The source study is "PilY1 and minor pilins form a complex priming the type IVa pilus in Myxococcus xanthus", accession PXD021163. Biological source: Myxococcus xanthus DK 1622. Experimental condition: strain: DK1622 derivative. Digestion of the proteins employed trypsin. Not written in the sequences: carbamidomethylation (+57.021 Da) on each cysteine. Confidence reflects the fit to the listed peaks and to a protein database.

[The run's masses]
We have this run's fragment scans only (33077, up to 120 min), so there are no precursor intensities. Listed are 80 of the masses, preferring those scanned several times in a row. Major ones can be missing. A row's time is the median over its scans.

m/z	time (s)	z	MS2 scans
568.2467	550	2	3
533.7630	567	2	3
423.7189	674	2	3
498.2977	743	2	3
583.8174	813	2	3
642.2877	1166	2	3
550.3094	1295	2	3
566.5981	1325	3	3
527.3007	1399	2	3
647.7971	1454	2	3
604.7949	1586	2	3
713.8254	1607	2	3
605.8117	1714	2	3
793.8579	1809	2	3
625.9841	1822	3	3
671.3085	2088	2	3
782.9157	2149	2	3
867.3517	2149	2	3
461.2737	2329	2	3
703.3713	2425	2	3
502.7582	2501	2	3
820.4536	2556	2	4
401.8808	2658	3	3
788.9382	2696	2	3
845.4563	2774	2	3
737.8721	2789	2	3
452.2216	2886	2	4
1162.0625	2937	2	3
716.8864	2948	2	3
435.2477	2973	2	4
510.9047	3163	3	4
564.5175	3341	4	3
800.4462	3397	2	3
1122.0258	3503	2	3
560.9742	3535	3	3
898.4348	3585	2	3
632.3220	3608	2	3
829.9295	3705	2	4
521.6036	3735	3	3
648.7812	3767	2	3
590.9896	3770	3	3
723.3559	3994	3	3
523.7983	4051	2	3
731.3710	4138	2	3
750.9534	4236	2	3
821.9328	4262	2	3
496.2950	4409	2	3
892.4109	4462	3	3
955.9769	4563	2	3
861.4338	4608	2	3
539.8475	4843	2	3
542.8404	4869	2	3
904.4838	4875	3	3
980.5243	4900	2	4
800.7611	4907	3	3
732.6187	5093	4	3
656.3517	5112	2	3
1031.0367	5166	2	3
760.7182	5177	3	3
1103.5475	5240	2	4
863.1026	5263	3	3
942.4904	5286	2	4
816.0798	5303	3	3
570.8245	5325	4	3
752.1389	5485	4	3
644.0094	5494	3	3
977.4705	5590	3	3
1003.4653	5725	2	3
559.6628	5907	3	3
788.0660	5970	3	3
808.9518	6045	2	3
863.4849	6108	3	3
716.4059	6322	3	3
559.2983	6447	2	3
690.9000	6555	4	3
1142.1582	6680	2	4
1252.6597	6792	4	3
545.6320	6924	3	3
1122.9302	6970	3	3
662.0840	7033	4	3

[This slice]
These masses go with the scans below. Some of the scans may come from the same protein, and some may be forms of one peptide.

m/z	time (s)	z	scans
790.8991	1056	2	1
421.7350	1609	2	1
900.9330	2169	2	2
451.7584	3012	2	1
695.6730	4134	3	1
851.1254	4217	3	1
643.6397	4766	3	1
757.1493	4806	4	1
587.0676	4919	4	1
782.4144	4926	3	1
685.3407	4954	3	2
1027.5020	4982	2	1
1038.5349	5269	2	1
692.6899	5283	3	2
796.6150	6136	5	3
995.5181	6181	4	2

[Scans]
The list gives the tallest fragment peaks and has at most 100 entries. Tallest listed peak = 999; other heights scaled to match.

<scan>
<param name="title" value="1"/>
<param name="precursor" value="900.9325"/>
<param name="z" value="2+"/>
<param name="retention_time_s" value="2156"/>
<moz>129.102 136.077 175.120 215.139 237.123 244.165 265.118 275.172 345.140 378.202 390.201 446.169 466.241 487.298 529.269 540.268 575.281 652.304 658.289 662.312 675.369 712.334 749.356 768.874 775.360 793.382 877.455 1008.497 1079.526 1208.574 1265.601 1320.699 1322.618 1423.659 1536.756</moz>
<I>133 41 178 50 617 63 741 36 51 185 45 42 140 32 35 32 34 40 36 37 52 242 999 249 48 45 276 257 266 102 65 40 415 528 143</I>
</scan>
Fragment matches: y1 +R 175.120 | y4 +YAG 466.241 | y6 +GE 652.304 | y7 +P 749.356 | y8 +K 877.455 | y9 +M 1008.497 | y10 +A 1079.526 | y10++ 540.268 | y11 +E 1208.574 | y12 +G 1265.601 | y13 +G 1322.618 | y14 +T 1423.659 | y14++ 712.334 | y15 +I 1536.756 | y15++ 768.874 | b2 +TY 265.118 | b3 +I 378.202 | b8 793.382 | b11++ +MKP 575.281 | b8-H2O 775.360 | a2 237.123 | internal IT 215.139 | internal TGGE 345.140 | imm Y 136.077
Ranked matches: {"TYITGGEAMKPGEYAGR": 0.99}
From: Transketolase (tkt, Q1CVV7)

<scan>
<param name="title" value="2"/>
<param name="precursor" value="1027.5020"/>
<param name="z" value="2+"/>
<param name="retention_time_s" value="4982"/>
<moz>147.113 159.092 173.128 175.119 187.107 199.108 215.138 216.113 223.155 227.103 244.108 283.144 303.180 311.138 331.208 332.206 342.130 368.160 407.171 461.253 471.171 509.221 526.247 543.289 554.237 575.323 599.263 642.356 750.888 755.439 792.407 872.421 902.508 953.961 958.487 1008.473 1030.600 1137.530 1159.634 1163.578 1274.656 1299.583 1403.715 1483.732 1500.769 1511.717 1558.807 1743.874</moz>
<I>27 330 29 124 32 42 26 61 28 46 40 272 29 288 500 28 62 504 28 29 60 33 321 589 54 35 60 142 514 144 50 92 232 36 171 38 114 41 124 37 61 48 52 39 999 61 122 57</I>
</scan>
Fragment matches: y1 +R 175.119 | y3 +GV 331.208 | y5 +PD 543.289 | y6 +V 642.356 | y7 +L 755.439 | y8 +F 902.508 | y9 +K 1030.600 | y10 +E 1159.634 | y11 +D 1274.656 | y12 +E 1403.715 | y13 +P 1500.769 | y13++ 750.888 | y15 +GW 1743.874 | y16++ +Y 953.961 | b2 +FY 311.138 | b3 +G 368.160 | b4 +W 554.237 | b12 1511.717 | y13-NH3 1483.732 | a2 283.144 | a4 526.247 | internal PE-CO 199.108 | internal GW-CO 216.113 | internal PE 227.103 | internal GW 244.108 | internal PED 342.130 | internal YGW 407.171 | internal PEDE 471.171 | internal PEDEK 599.263 | imm W 159.092
Ranked matches: {"FYGWPEDEKFLVPDGVR": 0.99}
From: Transketolase (tkt, Q1CVV7)

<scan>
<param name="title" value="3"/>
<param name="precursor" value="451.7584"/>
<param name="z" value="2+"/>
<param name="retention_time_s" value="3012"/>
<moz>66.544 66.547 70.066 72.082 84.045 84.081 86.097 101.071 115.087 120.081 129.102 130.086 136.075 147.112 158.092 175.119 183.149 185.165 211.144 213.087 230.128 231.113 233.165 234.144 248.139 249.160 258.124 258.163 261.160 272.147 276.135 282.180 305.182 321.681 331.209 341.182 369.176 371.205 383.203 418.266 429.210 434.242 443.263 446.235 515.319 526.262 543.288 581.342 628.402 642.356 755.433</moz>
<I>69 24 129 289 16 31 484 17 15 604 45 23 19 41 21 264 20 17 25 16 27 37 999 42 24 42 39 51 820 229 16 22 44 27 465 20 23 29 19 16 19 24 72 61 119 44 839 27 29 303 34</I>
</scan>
Relative to scan 2, the neutral mass is about 1151.49 Da lighter. The peaks in common include that scan's y1, y3, y5, y6 and y7.
Fragment matches: y1 +R 175.119 | y3 +GV 331.209 | y4 +D 446.235 | y5 +P 543.288 | y5++ 272.147 | y6 +V 642.356 | y6++ 321.681 | y7 +L 755.433 | b2 +FL 261.160 | y1-NH3 158.092 | y4-NH3 429.210 | y5-NH3 526.262 | a2 233.165 | internal PD 213.087 | internal VPDG 369.176 | imm P 70.066 | imm V 72.082 | imm L/I 86.097 | imm F 120.081
Ranked matches: {"FLVPDGVR": 0.99}
From: Transketolase (tkt, Q1CVV7)
Probably mixed in: QFLPLASK (2+, m/z 452.27): y1 147.112 | y2 234.144 | b2 276.135 | y3 305.182 | y4 418.266 | y5 515.319 | y6 628.402

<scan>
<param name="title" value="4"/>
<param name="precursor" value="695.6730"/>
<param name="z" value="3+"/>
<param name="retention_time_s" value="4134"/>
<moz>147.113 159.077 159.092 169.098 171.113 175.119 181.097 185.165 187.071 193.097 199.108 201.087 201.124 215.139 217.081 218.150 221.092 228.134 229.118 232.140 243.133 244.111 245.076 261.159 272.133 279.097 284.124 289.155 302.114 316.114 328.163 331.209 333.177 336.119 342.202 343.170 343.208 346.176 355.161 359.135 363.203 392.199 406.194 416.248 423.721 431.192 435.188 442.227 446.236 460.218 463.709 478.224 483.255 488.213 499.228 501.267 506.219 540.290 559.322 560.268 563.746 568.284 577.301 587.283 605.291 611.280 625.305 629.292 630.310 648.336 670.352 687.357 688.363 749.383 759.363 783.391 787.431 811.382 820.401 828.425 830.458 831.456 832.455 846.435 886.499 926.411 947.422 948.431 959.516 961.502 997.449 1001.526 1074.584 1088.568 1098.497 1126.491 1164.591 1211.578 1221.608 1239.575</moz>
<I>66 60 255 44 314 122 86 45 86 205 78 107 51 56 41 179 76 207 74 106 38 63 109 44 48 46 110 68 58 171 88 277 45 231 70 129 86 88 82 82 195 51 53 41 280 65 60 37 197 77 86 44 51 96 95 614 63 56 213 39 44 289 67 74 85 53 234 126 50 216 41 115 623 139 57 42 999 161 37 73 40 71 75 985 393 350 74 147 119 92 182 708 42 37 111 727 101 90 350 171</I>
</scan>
Fragment matches: y1 +K 147.113 | y2 +A 218.150 | y3 +D 333.177 | y5 +PA 501.267 | y6 +F 648.336 | y7 +T 749.383 | y8 +P 846.435 | y8++ 423.721 | y9 +L 959.516 | y10 +E 1088.568 | y14++ 759.363 | b2 +RD 272.133 | b3 +A 343.170 | b5 +PQ 568.284 | b6 +G 625.305 | b7 +W 811.382 | b7++ 406.194 | b8 +D 926.411 | b8++ 463.709 | b9 +A 997.449 | b9++ 499.228 | b10 +E 1126.491 | b10++ 563.746 | b11 +L 1239.575 | y2-NH3 201.124 | y5-H2O 483.255 | y8-H2O 828.425 | b11-H2O++ 611.280 | a5 540.290 | a7 783.391 | a10 1098.497 | a11 1211.578 | internal DAP 284.124 | internal DAE 316.114 | internal PTF-H2O 328.163 | internal PTF 346.176 | internal PADA 355.161 | internal GWD 359.135 | internal FPAD 431.192 | internal PTFPAD 629.292 | imm W 159.092
Ranked matches: {"RDAPQGWDAELPTFPADAK": 0.99}
From: Transketolase (tkt, Q1CVV7)
Probably mixed in: GLGYDVVEIDVGR (2+, m/z 696.36): b2 171.113 | y1 175.119 | b3 228.134 | y2 232.140 | y3 331.209 | y4 446.236 | y5 559.322 | b6 605.291 | y6 688.363 | y7 787.431 | y8 886.499 | y9 1001.526 | y10 1164.591 | y11 1221.608

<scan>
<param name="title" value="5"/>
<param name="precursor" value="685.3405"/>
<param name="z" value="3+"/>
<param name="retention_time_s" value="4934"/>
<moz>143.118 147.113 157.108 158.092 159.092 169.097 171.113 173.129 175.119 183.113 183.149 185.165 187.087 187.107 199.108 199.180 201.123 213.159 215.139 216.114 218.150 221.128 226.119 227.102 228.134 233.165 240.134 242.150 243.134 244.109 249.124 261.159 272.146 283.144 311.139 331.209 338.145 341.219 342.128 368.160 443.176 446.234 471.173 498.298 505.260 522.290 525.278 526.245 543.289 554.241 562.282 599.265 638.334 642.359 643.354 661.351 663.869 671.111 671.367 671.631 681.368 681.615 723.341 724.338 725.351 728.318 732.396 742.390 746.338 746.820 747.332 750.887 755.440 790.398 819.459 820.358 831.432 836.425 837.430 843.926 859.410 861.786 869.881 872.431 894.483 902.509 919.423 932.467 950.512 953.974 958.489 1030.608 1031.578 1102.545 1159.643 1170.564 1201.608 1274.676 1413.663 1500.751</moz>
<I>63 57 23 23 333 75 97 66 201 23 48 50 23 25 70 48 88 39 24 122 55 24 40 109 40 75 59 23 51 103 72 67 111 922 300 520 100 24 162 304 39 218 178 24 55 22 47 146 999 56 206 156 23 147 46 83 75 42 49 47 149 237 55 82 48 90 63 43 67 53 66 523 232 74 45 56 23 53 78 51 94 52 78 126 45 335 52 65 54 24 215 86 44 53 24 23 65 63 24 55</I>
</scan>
Same neutral mass as scan 2, at another charge. The peaks in common include that scan's y7, y8, y9, y10, y11, y13, y13++ and y16++.
Fragment matches: y1 +R 175.119 | y3 +GV 331.209 | y4 +D 446.234 | y5 +P 543.289 | y5++ 272.146 | y6 +V 642.359 | y7 +L 755.440 | y8 +F 902.509 | y9 +K 1030.608 | y10 +E 1159.643 | y11 +D 1274.676 | y13 +PE 1500.751 | y13++ 750.887 | y14++ +W 843.926 | y15++ +G 872.431 | y16++ +Y 953.974 | b2 +FY 311.139 | b3 +G 368.160 | b4 +W 554.241 | y1-H2O 157.108 | y1-NH3 158.092 | y5-H2O 525.278 | a2 283.144 | a4 526.245 | internal LV-CO 185.165 | internal PE-CO 199.108 | internal LV 213.159 | internal GW-CO 216.114 | internal PE 227.102 | internal FL-CO 233.165 | internal GW 244.109 | internal FL 261.159 | internal PED 342.128 | internal PEDE 471.173 | internal PEDEK 599.265 | internal PEDEKF 746.338 | imm W 159.092
Ranked matches: {"FYGWPEDEKFLVPDGVR": 0.99}
From: Transketolase (tkt, Q1CVV7)

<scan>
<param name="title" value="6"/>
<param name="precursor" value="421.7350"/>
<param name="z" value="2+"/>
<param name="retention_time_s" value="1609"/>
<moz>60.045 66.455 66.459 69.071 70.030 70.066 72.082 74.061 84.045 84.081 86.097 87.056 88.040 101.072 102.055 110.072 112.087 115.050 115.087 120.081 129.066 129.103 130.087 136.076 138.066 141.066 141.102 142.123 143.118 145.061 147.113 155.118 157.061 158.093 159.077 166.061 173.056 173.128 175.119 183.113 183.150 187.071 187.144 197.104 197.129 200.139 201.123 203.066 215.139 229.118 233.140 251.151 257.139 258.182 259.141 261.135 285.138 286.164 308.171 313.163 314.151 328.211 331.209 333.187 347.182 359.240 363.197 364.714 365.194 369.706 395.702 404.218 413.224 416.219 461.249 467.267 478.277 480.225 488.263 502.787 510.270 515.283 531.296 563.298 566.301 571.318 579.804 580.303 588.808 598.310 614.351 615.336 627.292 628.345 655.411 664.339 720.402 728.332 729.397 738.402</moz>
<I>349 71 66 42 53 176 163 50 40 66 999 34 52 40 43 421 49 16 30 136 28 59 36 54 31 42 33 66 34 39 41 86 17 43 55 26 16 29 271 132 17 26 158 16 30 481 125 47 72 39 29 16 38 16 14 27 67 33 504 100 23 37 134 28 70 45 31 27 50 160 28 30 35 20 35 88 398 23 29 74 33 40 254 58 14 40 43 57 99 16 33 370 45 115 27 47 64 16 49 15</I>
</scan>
Fragment matches: y1 +R 175.119 | y3 +GV 331.209 | y4 +F 478.277 | y5 +H 615.336 | y5++ 308.171 | y6++ +I 364.714 | b3 +NIH 365.194 | y1-NH3 158.093 | y4-NH3 461.249 | y5-NH3 598.310 | b3-H2O 347.182 | a1 87.056 | a2 200.139 | precursor-NH3++ 413.224 | internal IH 251.151 | imm V 72.082 | imm L/I 86.097 | imm H 110.072 | imm R-NH3 112.087 | imm F 120.081
Ranked matches: {"NIHFGVR": 0.99}
From: Transketolase (tkt, Q1CVV7)

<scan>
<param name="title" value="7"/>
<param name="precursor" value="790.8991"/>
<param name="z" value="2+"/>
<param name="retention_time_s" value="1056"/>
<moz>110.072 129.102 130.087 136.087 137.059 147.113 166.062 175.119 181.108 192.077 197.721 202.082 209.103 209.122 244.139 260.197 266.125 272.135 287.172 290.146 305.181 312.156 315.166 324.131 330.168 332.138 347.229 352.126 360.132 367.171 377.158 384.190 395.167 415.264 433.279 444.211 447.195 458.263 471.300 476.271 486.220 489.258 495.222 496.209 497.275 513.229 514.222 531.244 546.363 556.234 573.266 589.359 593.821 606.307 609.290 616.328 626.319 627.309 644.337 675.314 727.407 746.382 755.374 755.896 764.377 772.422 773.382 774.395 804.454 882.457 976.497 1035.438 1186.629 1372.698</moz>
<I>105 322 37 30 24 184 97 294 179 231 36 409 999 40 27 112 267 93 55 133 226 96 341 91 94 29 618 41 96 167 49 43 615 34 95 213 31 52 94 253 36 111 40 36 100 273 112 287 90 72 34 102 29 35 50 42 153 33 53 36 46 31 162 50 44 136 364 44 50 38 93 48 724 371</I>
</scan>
Fragment matches: y1 +K 147.113 | y3 +GT 305.181 | y4 +K 433.279 | y5 +I 546.363 | y7 +EE 804.454 | y9 +GD 976.497 | y11 +PL 1186.629 | y11++ 593.821 | y13 +GE 1372.698 | y14++ +H 755.374 | b2 +AH 209.103 | b3 +G 266.125 | b4 +E 395.167 | b10 1035.438 | y1-H2O 129.102 | y1-NH3 130.087 | y3-H2O 287.172 | y4-H2O 415.264 | y14-H2O++ 746.382 | b4-H2O 377.158 | a2 181.108 | a4 367.171 | internal HGE 324.131 | imm H 110.072
Ranked matches: {"AHGEPLGDEEIKGTK": 0.99}
From: Transketolase (tkt, Q1CVV7)

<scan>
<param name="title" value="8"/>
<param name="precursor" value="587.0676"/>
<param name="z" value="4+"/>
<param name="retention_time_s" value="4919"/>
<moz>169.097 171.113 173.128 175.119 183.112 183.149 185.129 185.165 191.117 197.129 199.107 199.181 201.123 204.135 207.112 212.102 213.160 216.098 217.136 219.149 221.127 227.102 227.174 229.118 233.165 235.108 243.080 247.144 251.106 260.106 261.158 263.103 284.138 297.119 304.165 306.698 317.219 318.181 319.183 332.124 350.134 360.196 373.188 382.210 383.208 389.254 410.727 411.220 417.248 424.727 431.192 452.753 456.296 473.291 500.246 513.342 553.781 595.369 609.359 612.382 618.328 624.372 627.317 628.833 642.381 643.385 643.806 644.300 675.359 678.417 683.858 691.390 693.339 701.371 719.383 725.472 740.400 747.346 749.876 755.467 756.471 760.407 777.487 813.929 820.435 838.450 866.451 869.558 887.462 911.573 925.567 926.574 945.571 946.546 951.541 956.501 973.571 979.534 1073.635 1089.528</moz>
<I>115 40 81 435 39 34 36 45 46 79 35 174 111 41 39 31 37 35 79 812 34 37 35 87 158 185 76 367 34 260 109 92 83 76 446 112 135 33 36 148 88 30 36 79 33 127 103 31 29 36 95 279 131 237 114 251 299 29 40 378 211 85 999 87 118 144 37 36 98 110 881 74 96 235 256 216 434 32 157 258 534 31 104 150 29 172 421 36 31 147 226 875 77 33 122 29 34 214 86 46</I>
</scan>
Fragment matches: y1 +R 175.119 | y4 +PAI 456.296 | y5++ +R 306.698 | y7++ +YE 452.753 | y9++ +SD 553.781 | y10++ +F 627.317 | y11++ +I 683.858 | y12++ +L 740.400 | y13++ +F 813.929 | b6 618.328 | b7 +T 719.383 | b7++ 360.196 | b8 +F 866.451 | b9 +L 979.534 | y5-NH3 595.369 | y7-NH3 887.462 | y9-NH3 1089.528 | b7-H2O 701.371 | b8-H2O++ 424.727 | a7 691.390 | a8 838.450 | a9 951.541 | internal FSD-H2O 332.124 | internal FSD 350.134
Ranked matches: {"LRGYGATFLIFSDYERPAIR": 0.99}
From: Transketolase (tkt, Q1CVV7)

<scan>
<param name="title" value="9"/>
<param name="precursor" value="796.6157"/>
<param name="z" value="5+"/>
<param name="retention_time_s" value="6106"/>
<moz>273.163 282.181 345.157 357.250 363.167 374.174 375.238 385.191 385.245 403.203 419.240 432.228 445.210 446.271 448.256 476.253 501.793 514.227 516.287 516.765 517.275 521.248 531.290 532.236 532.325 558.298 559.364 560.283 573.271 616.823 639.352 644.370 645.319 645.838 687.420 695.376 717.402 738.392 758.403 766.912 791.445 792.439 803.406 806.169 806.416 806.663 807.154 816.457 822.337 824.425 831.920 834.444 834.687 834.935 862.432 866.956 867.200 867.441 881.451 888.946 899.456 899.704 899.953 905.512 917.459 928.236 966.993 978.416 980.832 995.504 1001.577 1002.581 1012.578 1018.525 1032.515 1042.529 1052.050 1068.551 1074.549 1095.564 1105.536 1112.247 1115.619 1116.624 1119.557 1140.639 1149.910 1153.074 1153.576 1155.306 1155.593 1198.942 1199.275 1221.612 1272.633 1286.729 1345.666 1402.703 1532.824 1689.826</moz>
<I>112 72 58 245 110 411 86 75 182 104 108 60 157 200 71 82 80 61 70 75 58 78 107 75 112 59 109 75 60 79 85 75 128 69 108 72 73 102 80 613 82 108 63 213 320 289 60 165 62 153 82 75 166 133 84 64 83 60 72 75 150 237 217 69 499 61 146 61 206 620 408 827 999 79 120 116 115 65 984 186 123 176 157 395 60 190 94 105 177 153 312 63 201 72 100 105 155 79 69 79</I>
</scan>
Fragment matches: y3 +SLR 375.238 | y4 +A 446.271 | y5 +L 559.364 | y6 +Q 687.420 | y7 +E 816.457 | y9 +PV 1012.578 | y10 +Q 1140.639 | y11++ +H 639.352 | y13++ +PT 738.392 | y14 +G 1532.824 | y14++ 766.912 | y15++ +D 824.425 | y16++ +E 888.946 | y17++ +G 917.459 | y18++ +V 966.993 | y19++ +G 995.504 | y20++ +I 1052.050 | y21++ +S 1095.564 | y22++ +D 1153.074 | y23++ +H 1221.612 | y25++ +FT 1345.666 | y27+++ +HI 980.832 | y28+++ +I 1018.525 | y30+++ +PA 1074.549 | y31+++ +L 1112.247 | y33+++ +ME 1198.942 | b4 385.245 | b5 +M 516.287 | b6 +E 645.319 | b7 +L 758.403 | a4 357.250 | internal LPA 282.181 | internal LME 374.174 | internal SALM 403.203 | internal PAIH 419.240 | internal ALME 445.210 | internal PAIHI 532.325 | y22++ isotope 1153.576 | y33+++ isotope 1199.275
Ranked matches: {"LSALMELPAIHIFTHDSIGVGEDGPTHQPVEQLASLR": 0.99}
From: Transketolase (tkt, Q1CVV7)

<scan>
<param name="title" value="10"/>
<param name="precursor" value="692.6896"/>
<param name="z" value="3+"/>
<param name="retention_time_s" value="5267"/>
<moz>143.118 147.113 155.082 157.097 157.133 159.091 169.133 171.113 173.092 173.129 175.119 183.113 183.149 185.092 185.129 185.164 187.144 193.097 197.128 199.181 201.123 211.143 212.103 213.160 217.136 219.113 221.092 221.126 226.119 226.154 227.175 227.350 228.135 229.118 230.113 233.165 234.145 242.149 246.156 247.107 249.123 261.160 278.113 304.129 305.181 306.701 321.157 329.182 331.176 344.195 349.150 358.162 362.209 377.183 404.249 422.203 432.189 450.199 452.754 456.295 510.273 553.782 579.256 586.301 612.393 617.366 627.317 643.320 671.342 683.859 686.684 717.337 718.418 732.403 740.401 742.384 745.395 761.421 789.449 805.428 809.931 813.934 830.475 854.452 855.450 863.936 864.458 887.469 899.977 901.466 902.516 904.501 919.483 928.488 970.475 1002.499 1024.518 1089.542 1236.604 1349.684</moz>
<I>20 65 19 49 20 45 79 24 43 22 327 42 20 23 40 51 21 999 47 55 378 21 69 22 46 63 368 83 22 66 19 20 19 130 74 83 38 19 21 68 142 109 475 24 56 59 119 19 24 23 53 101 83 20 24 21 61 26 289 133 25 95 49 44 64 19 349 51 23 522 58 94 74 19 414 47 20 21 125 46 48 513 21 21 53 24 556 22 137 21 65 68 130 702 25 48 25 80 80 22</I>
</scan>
Against scan 8, the neutral mass is about 269.19 Da lighter. Shared peaks include scan 8's y4, y5++, y7++, y9++, y10++, y11++, y12++ and y13++. Moved by the same mass: that scan's b7 to 450.199 (b5 here).
Fragment matches: y1 +R 175.119 | y4 +PAI 456.295 | y5 +R 612.393 | y5++ 306.701 | y7 +YE 904.501 | y7++ 452.754 | y9++ +SD 553.782 | y10++ +F 627.317 | y11++ +I 683.859 | y12++ +L 740.401 | y13++ +F 813.934 | y14++ +T 864.458 | y15++ +A 899.977 | y16++ +G 928.488 | b2 +GY 221.092 | b3 +G 278.113 | b4 +A 349.150 | b5 +T 450.199 | y7-NH3 887.469 | y8-NH3 1002.499 | y10-NH3 1236.604 | y11-NH3 1349.684 | y14-H2O++ 855.450 | y16-H2O++ 919.483 | b5-H2O 432.189 | b6-H2O 579.256 | b8-H2O 805.428 | a2 193.097 | a4 321.157 | a5 422.203 | precursor-H2O+++ 686.684 | internal AT-H2O 155.082 | internal AI-CO 157.133 | internal AT 173.092 | internal AI 185.129 | internal LI-CO 199.181 | internal GAT-H2O 212.103 | internal TF-CO 221.126 | internal LI 227.175 | internal GAT 230.113 | internal FL-CO 233.165 | internal TF 249.123 | internal FL 261.160 | internal TFL-H2O 344.195 | internal TFL 362.209 | internal GATF 377.183
Ranked matches: {"GYGATFLIFSDYERPAIR": 0.99}
From: Transketolase (tkt, Q1CVV7)

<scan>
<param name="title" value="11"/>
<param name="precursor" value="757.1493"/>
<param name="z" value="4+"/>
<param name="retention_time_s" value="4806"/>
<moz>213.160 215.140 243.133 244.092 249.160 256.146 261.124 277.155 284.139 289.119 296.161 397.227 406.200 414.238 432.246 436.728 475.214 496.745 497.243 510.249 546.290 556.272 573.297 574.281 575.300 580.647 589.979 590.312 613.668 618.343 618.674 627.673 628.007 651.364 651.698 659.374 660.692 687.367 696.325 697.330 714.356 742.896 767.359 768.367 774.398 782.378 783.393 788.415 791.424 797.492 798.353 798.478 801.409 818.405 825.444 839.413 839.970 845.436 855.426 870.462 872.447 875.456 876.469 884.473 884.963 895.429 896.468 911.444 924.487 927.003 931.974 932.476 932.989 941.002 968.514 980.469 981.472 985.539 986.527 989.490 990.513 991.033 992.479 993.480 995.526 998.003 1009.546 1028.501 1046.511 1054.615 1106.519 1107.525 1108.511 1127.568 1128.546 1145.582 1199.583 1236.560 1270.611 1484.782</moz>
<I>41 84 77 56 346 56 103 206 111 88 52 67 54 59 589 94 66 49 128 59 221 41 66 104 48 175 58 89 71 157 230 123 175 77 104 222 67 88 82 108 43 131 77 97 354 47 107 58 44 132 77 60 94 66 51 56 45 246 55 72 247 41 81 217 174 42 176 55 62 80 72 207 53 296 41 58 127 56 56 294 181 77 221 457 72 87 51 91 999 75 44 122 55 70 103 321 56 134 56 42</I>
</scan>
Fragment matches: y4 432.246 | y5 +N 546.290 | y6 +L 659.374 | y7 +D 774.398 | y8 +A 845.436 | y9 +S 932.476 | y10 +G 989.490 | y11 +G 1046.511 | y12 +V 1145.582 | y12++ 573.297 | b5 475.214 | b6 +V 574.281 | b7 +L 687.367 | b8 +N 801.409 | b9 +A 872.447 | b9++ 436.728 | b10 +I 985.539 | b14 1484.782 | b14++ 742.896 | b15++ +P 791.424 | b16++ +W 884.473 | b16+++ 589.979 | b17++ +L 941.002 | b17+++ 627.673 | b18+++ +V 660.692 | y4-H2O 414.238 | y11-H2O 1028.501 | y12-H2O 1127.568 | y12-NH3 1128.546 | y14-NH3++ 714.356 | b6-H2O 556.272 | b8-H2O 783.393 | b9-NH3 855.426 | b10-NH3 968.514 | b16-H2O++ 875.456 | internal VL 213.160 | internal PW-CO 256.146 | internal YP 261.124 | internal PW 284.139 | internal PWL 397.227 | b16+++ isotope 590.312 | b17+++ isotope 628.007
Ranked matches: {"DSSGKVLNAIAKHYPWLVGGSADLNPSTK": 0.99}
From: Transketolase (tkt, Q1CVV7)

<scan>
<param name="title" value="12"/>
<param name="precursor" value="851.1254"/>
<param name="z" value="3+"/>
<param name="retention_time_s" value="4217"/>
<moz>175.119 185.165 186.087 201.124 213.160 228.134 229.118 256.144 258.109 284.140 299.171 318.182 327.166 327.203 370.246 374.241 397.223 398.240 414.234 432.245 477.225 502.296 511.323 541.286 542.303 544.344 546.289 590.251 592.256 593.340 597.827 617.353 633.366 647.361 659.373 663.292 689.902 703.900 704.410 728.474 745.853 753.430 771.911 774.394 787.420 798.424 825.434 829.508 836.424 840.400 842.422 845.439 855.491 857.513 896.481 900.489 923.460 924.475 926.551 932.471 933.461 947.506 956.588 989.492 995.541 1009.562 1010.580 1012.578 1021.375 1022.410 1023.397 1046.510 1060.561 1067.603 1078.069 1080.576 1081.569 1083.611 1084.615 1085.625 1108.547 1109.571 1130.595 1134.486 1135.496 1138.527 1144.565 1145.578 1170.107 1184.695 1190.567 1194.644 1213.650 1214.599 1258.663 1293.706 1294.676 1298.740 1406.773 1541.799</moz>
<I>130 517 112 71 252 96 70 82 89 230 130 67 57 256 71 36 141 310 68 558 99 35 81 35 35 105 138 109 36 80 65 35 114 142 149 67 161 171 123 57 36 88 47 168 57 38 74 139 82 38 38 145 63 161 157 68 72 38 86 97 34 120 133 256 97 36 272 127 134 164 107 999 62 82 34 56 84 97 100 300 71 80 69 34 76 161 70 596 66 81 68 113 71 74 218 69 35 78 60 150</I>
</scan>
Relative to scan 11, this peptide measures about 474.21 Da lighter. Shared peaks include that scan's y5, y6, y7, y8, y9, y10, y11 and y12. Moved by the same mass: scan 11's b7 to 213.160 (b2 here), b8 to 327.203 (b3 here), b9 to 398.240 (b4 here), b10 to 511.323 (b5 here), b14 to 1010.580 (b9 here).
Fragment matches: y4 432.245 | y5 +N 546.289 | y6 +L 659.373 | y7 +D 774.394 | y8 +A 845.439 | y9 +S 932.471 | y10 +G 989.492 | y11 +G 1046.510 | y12 +V 1145.578 | y13 +L 1258.663 | y15 +PW 1541.799 | y22++ 1170.107 | b2 +VL 213.160 | b3 +N 327.203 | b4 +A 398.240 | b5 +I 511.323 | b9 1010.580 | b11 +PW 1293.706 | b11++ 647.361 | b12++ +L 703.900 | b13++ +V 753.430 | b20++ 1060.561 | y4-H2O 414.234 | b8-H2O 829.508 | a2 185.165 | a4 370.246 | internal NA 186.087 | internal DL-CO 201.124 | internal LN 228.134 | internal DL 229.118 | internal PW-CO 256.144 | internal PW 284.140 | internal LNA 299.171 | internal PWL 397.223
Ranked matches: {"VLNAIAKHYPWLVGGSADLNPSTK": 0.99}
From: Transketolase (tkt, Q1CVV7)
Probably mixed in: TSSENVEVEALGINLK (2+, m/z 851.95): y3 374.241 | y5 544.344 | y8 857.513 | y10 1085.625 | y11 1184.695

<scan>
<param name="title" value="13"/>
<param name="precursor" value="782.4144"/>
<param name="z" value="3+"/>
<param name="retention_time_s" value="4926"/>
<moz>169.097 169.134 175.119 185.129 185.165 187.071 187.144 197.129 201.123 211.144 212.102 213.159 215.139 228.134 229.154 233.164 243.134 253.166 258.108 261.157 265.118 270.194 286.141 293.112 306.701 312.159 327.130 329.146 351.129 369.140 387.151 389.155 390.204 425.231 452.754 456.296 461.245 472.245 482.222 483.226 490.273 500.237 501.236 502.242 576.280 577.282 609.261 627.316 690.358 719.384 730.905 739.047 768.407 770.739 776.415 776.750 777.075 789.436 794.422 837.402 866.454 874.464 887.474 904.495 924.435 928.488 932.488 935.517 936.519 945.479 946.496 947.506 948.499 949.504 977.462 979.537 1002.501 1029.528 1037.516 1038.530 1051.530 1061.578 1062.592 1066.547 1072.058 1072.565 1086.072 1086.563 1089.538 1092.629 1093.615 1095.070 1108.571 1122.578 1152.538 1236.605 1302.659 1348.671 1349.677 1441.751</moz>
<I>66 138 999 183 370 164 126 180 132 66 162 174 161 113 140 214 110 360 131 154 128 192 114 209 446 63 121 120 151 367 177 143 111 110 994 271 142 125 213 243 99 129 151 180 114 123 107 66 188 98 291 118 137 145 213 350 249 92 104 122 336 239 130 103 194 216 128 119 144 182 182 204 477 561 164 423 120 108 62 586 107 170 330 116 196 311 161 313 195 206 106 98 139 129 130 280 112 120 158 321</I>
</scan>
The same neutral mass as scan 8, at another charge and at about the same time. The peaks in common include that scan's b7, b8, b9, y1, y4, y5++, y7++ and y10++.
Fragment matches: y1 +R 175.119 | y4 +PAI 456.296 | y5++ +R 306.701 | y7 +YE 904.495 | y7++ 452.754 | y10++ +FSD 627.316 | y16++ 928.488 | y18++ +GY 1038.530 | b2 +LR 270.194 | b4 +GY 490.273 | b7 +GAT 719.384 | b8 +F 866.454 | b9 +L 979.537 | b10 +I 1092.629 | b13 +FSD 1441.751 | b16++ +YER 945.479 | b18++ +PA 1029.528 | b19++ +I 1086.072 | y7-NH3 887.474 | y8-NH3 1002.501 | y9-NH3 1089.538 | y10-NH3 1236.605 | y11-NH3 1349.677 | b2-NH3 253.166 | precursor-H2O+++ 776.415 | precursor-NH3+++ 776.750
Ranked matches: {"LRGYGATFLIFSDYERPAIR": 0.90}
From: Transketolase (tkt, Q1CVV7)
Probably mixed in: EYVPNPDNAPVDLSFNTWNR (3+, m/z 783.37): b2 293.112 | y6 837.402 | y7 924.435 | y8 1037.516 | y9 1152.538 | y11 1348.671

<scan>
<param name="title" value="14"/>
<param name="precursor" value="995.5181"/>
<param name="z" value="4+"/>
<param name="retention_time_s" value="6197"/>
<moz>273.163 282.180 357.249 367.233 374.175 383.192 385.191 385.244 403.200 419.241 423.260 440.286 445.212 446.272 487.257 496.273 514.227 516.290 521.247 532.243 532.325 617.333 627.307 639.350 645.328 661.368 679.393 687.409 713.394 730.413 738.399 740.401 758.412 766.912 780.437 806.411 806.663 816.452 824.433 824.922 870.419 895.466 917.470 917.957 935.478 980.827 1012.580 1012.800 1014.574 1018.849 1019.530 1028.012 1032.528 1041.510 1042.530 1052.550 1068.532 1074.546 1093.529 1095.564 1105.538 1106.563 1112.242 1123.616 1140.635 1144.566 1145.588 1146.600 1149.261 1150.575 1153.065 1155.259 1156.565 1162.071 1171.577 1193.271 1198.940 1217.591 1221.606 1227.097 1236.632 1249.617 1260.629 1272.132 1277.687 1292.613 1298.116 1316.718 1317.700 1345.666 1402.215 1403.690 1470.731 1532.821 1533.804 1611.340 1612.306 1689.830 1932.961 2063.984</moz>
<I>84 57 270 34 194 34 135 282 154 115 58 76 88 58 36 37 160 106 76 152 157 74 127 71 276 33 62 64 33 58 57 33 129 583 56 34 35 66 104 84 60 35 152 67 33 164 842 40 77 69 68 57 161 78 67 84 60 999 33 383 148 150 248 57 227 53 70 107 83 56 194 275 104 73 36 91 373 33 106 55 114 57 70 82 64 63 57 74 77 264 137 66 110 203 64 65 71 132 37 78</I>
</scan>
Same neutral mass as scan 9, at another charge, but 2 min later. The peaks in common include scan 9's y21++, y22++, y23++, y25++, y27+++, y30+++, y31+++ and y33+++.
Fragment matches: y4 446.272 | y6 +QL 687.409 | y7 +E 816.452 | y9 +PV 1012.580 | y10 +Q 1140.635 | y11 +H 1277.687 | y11++ 639.350 | y13++ +PT 738.399 | y14 +G 1532.821 | y14++ 766.912 | y15++ +D 824.433 | y17++ +GE 917.470 | y18 +V 1932.961 | y21++ +SIG 1095.564 | y22++ +D 1153.065 | y23++ +H 1221.606 | y24++ +T 1272.132 | y25++ +F 1345.666 | y26++ +I 1402.215 | y27++ +H 1470.731 | y27+++ 980.827 | y30++ +PAI 1611.340 | y30+++ 1074.546 | y31+++ +L 1112.242 | y32+++ +E 1155.259 | y33+++ +M 1198.940 | y34+++ +L 1236.632 | b4 385.244 | b5 +M 516.290 | b6 +E 645.328 | b7 +L 758.412 | b16++ 895.466 | y10-NH3 1123.616 | y22-NH3++ 1144.566 | b4-H2O 367.233 | b6-H2O 627.307 | b7-H2O 740.401 | a4 357.249 | a6 617.333 | a7 730.413 | internal LPA 282.180 | internal LME 374.175 | internal SALM 403.200 | internal PAIH 419.241 | internal ALME 445.212 | internal LMEL 487.257 | internal PAIHI 532.325 | internal PAIHIF 679.393
Ranked matches: {"LSALMELPAIHIFTHDSIGVGEDGPTHQPVEQLASLR": 0.99}
From: Transketolase (tkt, Q1CVV7)

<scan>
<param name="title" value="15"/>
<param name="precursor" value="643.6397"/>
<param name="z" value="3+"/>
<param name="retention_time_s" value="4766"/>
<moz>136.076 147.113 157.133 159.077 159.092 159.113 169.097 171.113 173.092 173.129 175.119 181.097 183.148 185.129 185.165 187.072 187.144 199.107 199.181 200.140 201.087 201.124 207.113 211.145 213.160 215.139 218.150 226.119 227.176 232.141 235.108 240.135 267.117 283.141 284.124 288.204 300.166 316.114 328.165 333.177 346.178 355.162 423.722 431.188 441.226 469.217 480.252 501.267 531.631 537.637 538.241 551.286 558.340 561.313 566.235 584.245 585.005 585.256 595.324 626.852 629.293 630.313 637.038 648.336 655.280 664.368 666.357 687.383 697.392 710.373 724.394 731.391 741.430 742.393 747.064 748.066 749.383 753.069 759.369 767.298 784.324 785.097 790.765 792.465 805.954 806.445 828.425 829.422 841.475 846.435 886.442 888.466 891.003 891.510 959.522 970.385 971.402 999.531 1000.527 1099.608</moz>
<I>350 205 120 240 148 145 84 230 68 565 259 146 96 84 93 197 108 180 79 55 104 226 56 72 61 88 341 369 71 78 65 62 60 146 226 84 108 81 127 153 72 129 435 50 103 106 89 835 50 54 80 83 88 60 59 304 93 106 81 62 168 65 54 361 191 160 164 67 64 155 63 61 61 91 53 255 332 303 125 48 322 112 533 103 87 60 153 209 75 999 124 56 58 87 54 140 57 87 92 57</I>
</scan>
Against scan 4, this peptide measures about 156.10 Da lighter. Shared peaks include scan 4's y3, y5, y6, y7, y8, y8++, y9 and y14++. Moved by the same mass: that scan's b3 to 187.072 (b2 here), b7 to 655.280 (b6 here), b10 to 970.385 (b9 here).
Fragment matches: y1 +K 147.113 | y2 +A 218.150 | y3 +D 333.177 | y5 +PA 501.267 | y6 +F 648.336 | y7 +T 749.383 | y8 +P 846.435 | y8++ 423.722 | y9 +L 959.522 | y14++ 759.369 | b2 +DA 187.072 | b3 +P 284.124 | b6 +QGW 655.280 | b9 +DAE 970.385 | y2-H2O 200.140 | y2-NH3 201.124 | y8-H2O 828.425 | a2 159.077 | internal PQG 283.141 | internal DAE 316.114 | internal PTF-H2O 328.165 | internal PTF 346.178 | internal PADA 355.162 | internal PQGW 469.217 | internal PQGWD 584.245 | internal PTFPAD 629.293 | imm W 159.092
Ranked matches: {"DAPQGWDAELPTFPADAK": 0.99}
From: Transketolase (tkt, Q1CVV7)

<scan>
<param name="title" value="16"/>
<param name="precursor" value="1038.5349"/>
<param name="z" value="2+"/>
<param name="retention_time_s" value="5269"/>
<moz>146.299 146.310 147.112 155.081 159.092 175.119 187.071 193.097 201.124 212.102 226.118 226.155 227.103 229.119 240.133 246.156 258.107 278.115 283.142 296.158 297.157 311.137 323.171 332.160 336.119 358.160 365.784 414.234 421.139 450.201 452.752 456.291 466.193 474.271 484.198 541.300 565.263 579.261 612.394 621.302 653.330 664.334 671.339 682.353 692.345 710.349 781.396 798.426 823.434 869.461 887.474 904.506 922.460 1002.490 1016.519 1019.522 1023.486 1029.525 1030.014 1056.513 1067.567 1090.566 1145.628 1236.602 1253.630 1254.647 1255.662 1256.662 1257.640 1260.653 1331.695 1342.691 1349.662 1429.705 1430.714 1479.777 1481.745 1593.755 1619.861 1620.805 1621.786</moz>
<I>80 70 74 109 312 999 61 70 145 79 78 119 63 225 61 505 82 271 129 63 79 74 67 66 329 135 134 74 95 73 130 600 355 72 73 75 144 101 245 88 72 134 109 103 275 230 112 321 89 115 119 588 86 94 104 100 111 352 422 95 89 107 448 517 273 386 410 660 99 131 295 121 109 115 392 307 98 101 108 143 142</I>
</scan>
The same neutral mass as scan 10, in a different charge state and at about the same time. The peaks in common include scan 10's b3, b5, y1, y4, y5 and y7.
Fragment matches: y1 +R 175.119 | y4 +PAI 456.291 | y5 +R 612.394 | y7 +YE 904.506 | y8 +D 1019.522 | y10 +FS 1253.630 | y12 +LI 1479.777 | b3 +GYG 278.115 | b5 +AT 450.201 | b7 +FL 710.349 | b8 +I 823.434 | y7-NH3 887.474 | y8-NH3 1002.490 | y10-NH3 1236.602 | y11-NH3 1349.662 | b6-H2O 579.261 | b7-H2O 692.345 | a2 193.097 | a7 682.353 | precursor-H2O++ 1029.525 | precursor-NH3++ 1030.014
Ranked matches: {"GYGATFLIFSDYERPAIR": 0.99}
From: Transketolase (tkt, Q1CVV7)

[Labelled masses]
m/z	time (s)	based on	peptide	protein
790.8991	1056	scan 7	AHGEPLGDEEIKGTK	tkt
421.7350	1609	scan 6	NIHFGVR	tkt
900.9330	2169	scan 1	TYITGGEAMKPGEYAGR	tkt
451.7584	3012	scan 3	FLVPDGVR	tkt
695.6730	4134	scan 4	RDAPQGWDAELPTFPADAK	tkt
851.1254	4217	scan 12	VLNAIAKHYPWLVGGSADLNPSTK	tkt
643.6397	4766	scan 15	DAPQGWDAELPTFPADAK	tkt
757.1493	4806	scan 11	DSSGKVLNAIAKHYPWLVGGSADLNPSTK	tkt
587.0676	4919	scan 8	LRGYGATFLIFSDYERPAIR	tkt
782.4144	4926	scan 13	LRGYGATFLIFSDYERPAIR	tkt
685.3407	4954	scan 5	FYGWPEDEKFLVPDGVR	tkt
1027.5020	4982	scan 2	FYGWPEDEKFLVPDGVR	tkt
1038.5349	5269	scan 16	GYGATFLIFSDYERPAIR	tkt
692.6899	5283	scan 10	GYGATFLIFSDYERPAIR	tkt
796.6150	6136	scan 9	LSALMELPAIHIFTHDSIGVGEDGPTHQPVEQLASLR	tkt
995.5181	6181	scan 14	LSALMELPAIHIFTHDSIGVGEDGPTHQPVEQLASLR	tkt

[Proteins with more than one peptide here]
- Scans 1, 2, 3, 4, 5, 6, 7, 8, 9, 10, 11, 12, 13, 14, 15 and 16: 12 peptides of Transketolase (tkt, Q1CVV7). These scans cover residues 276-290, 292-308, 350-368, 374-426 and 442-498 of its 687 residues.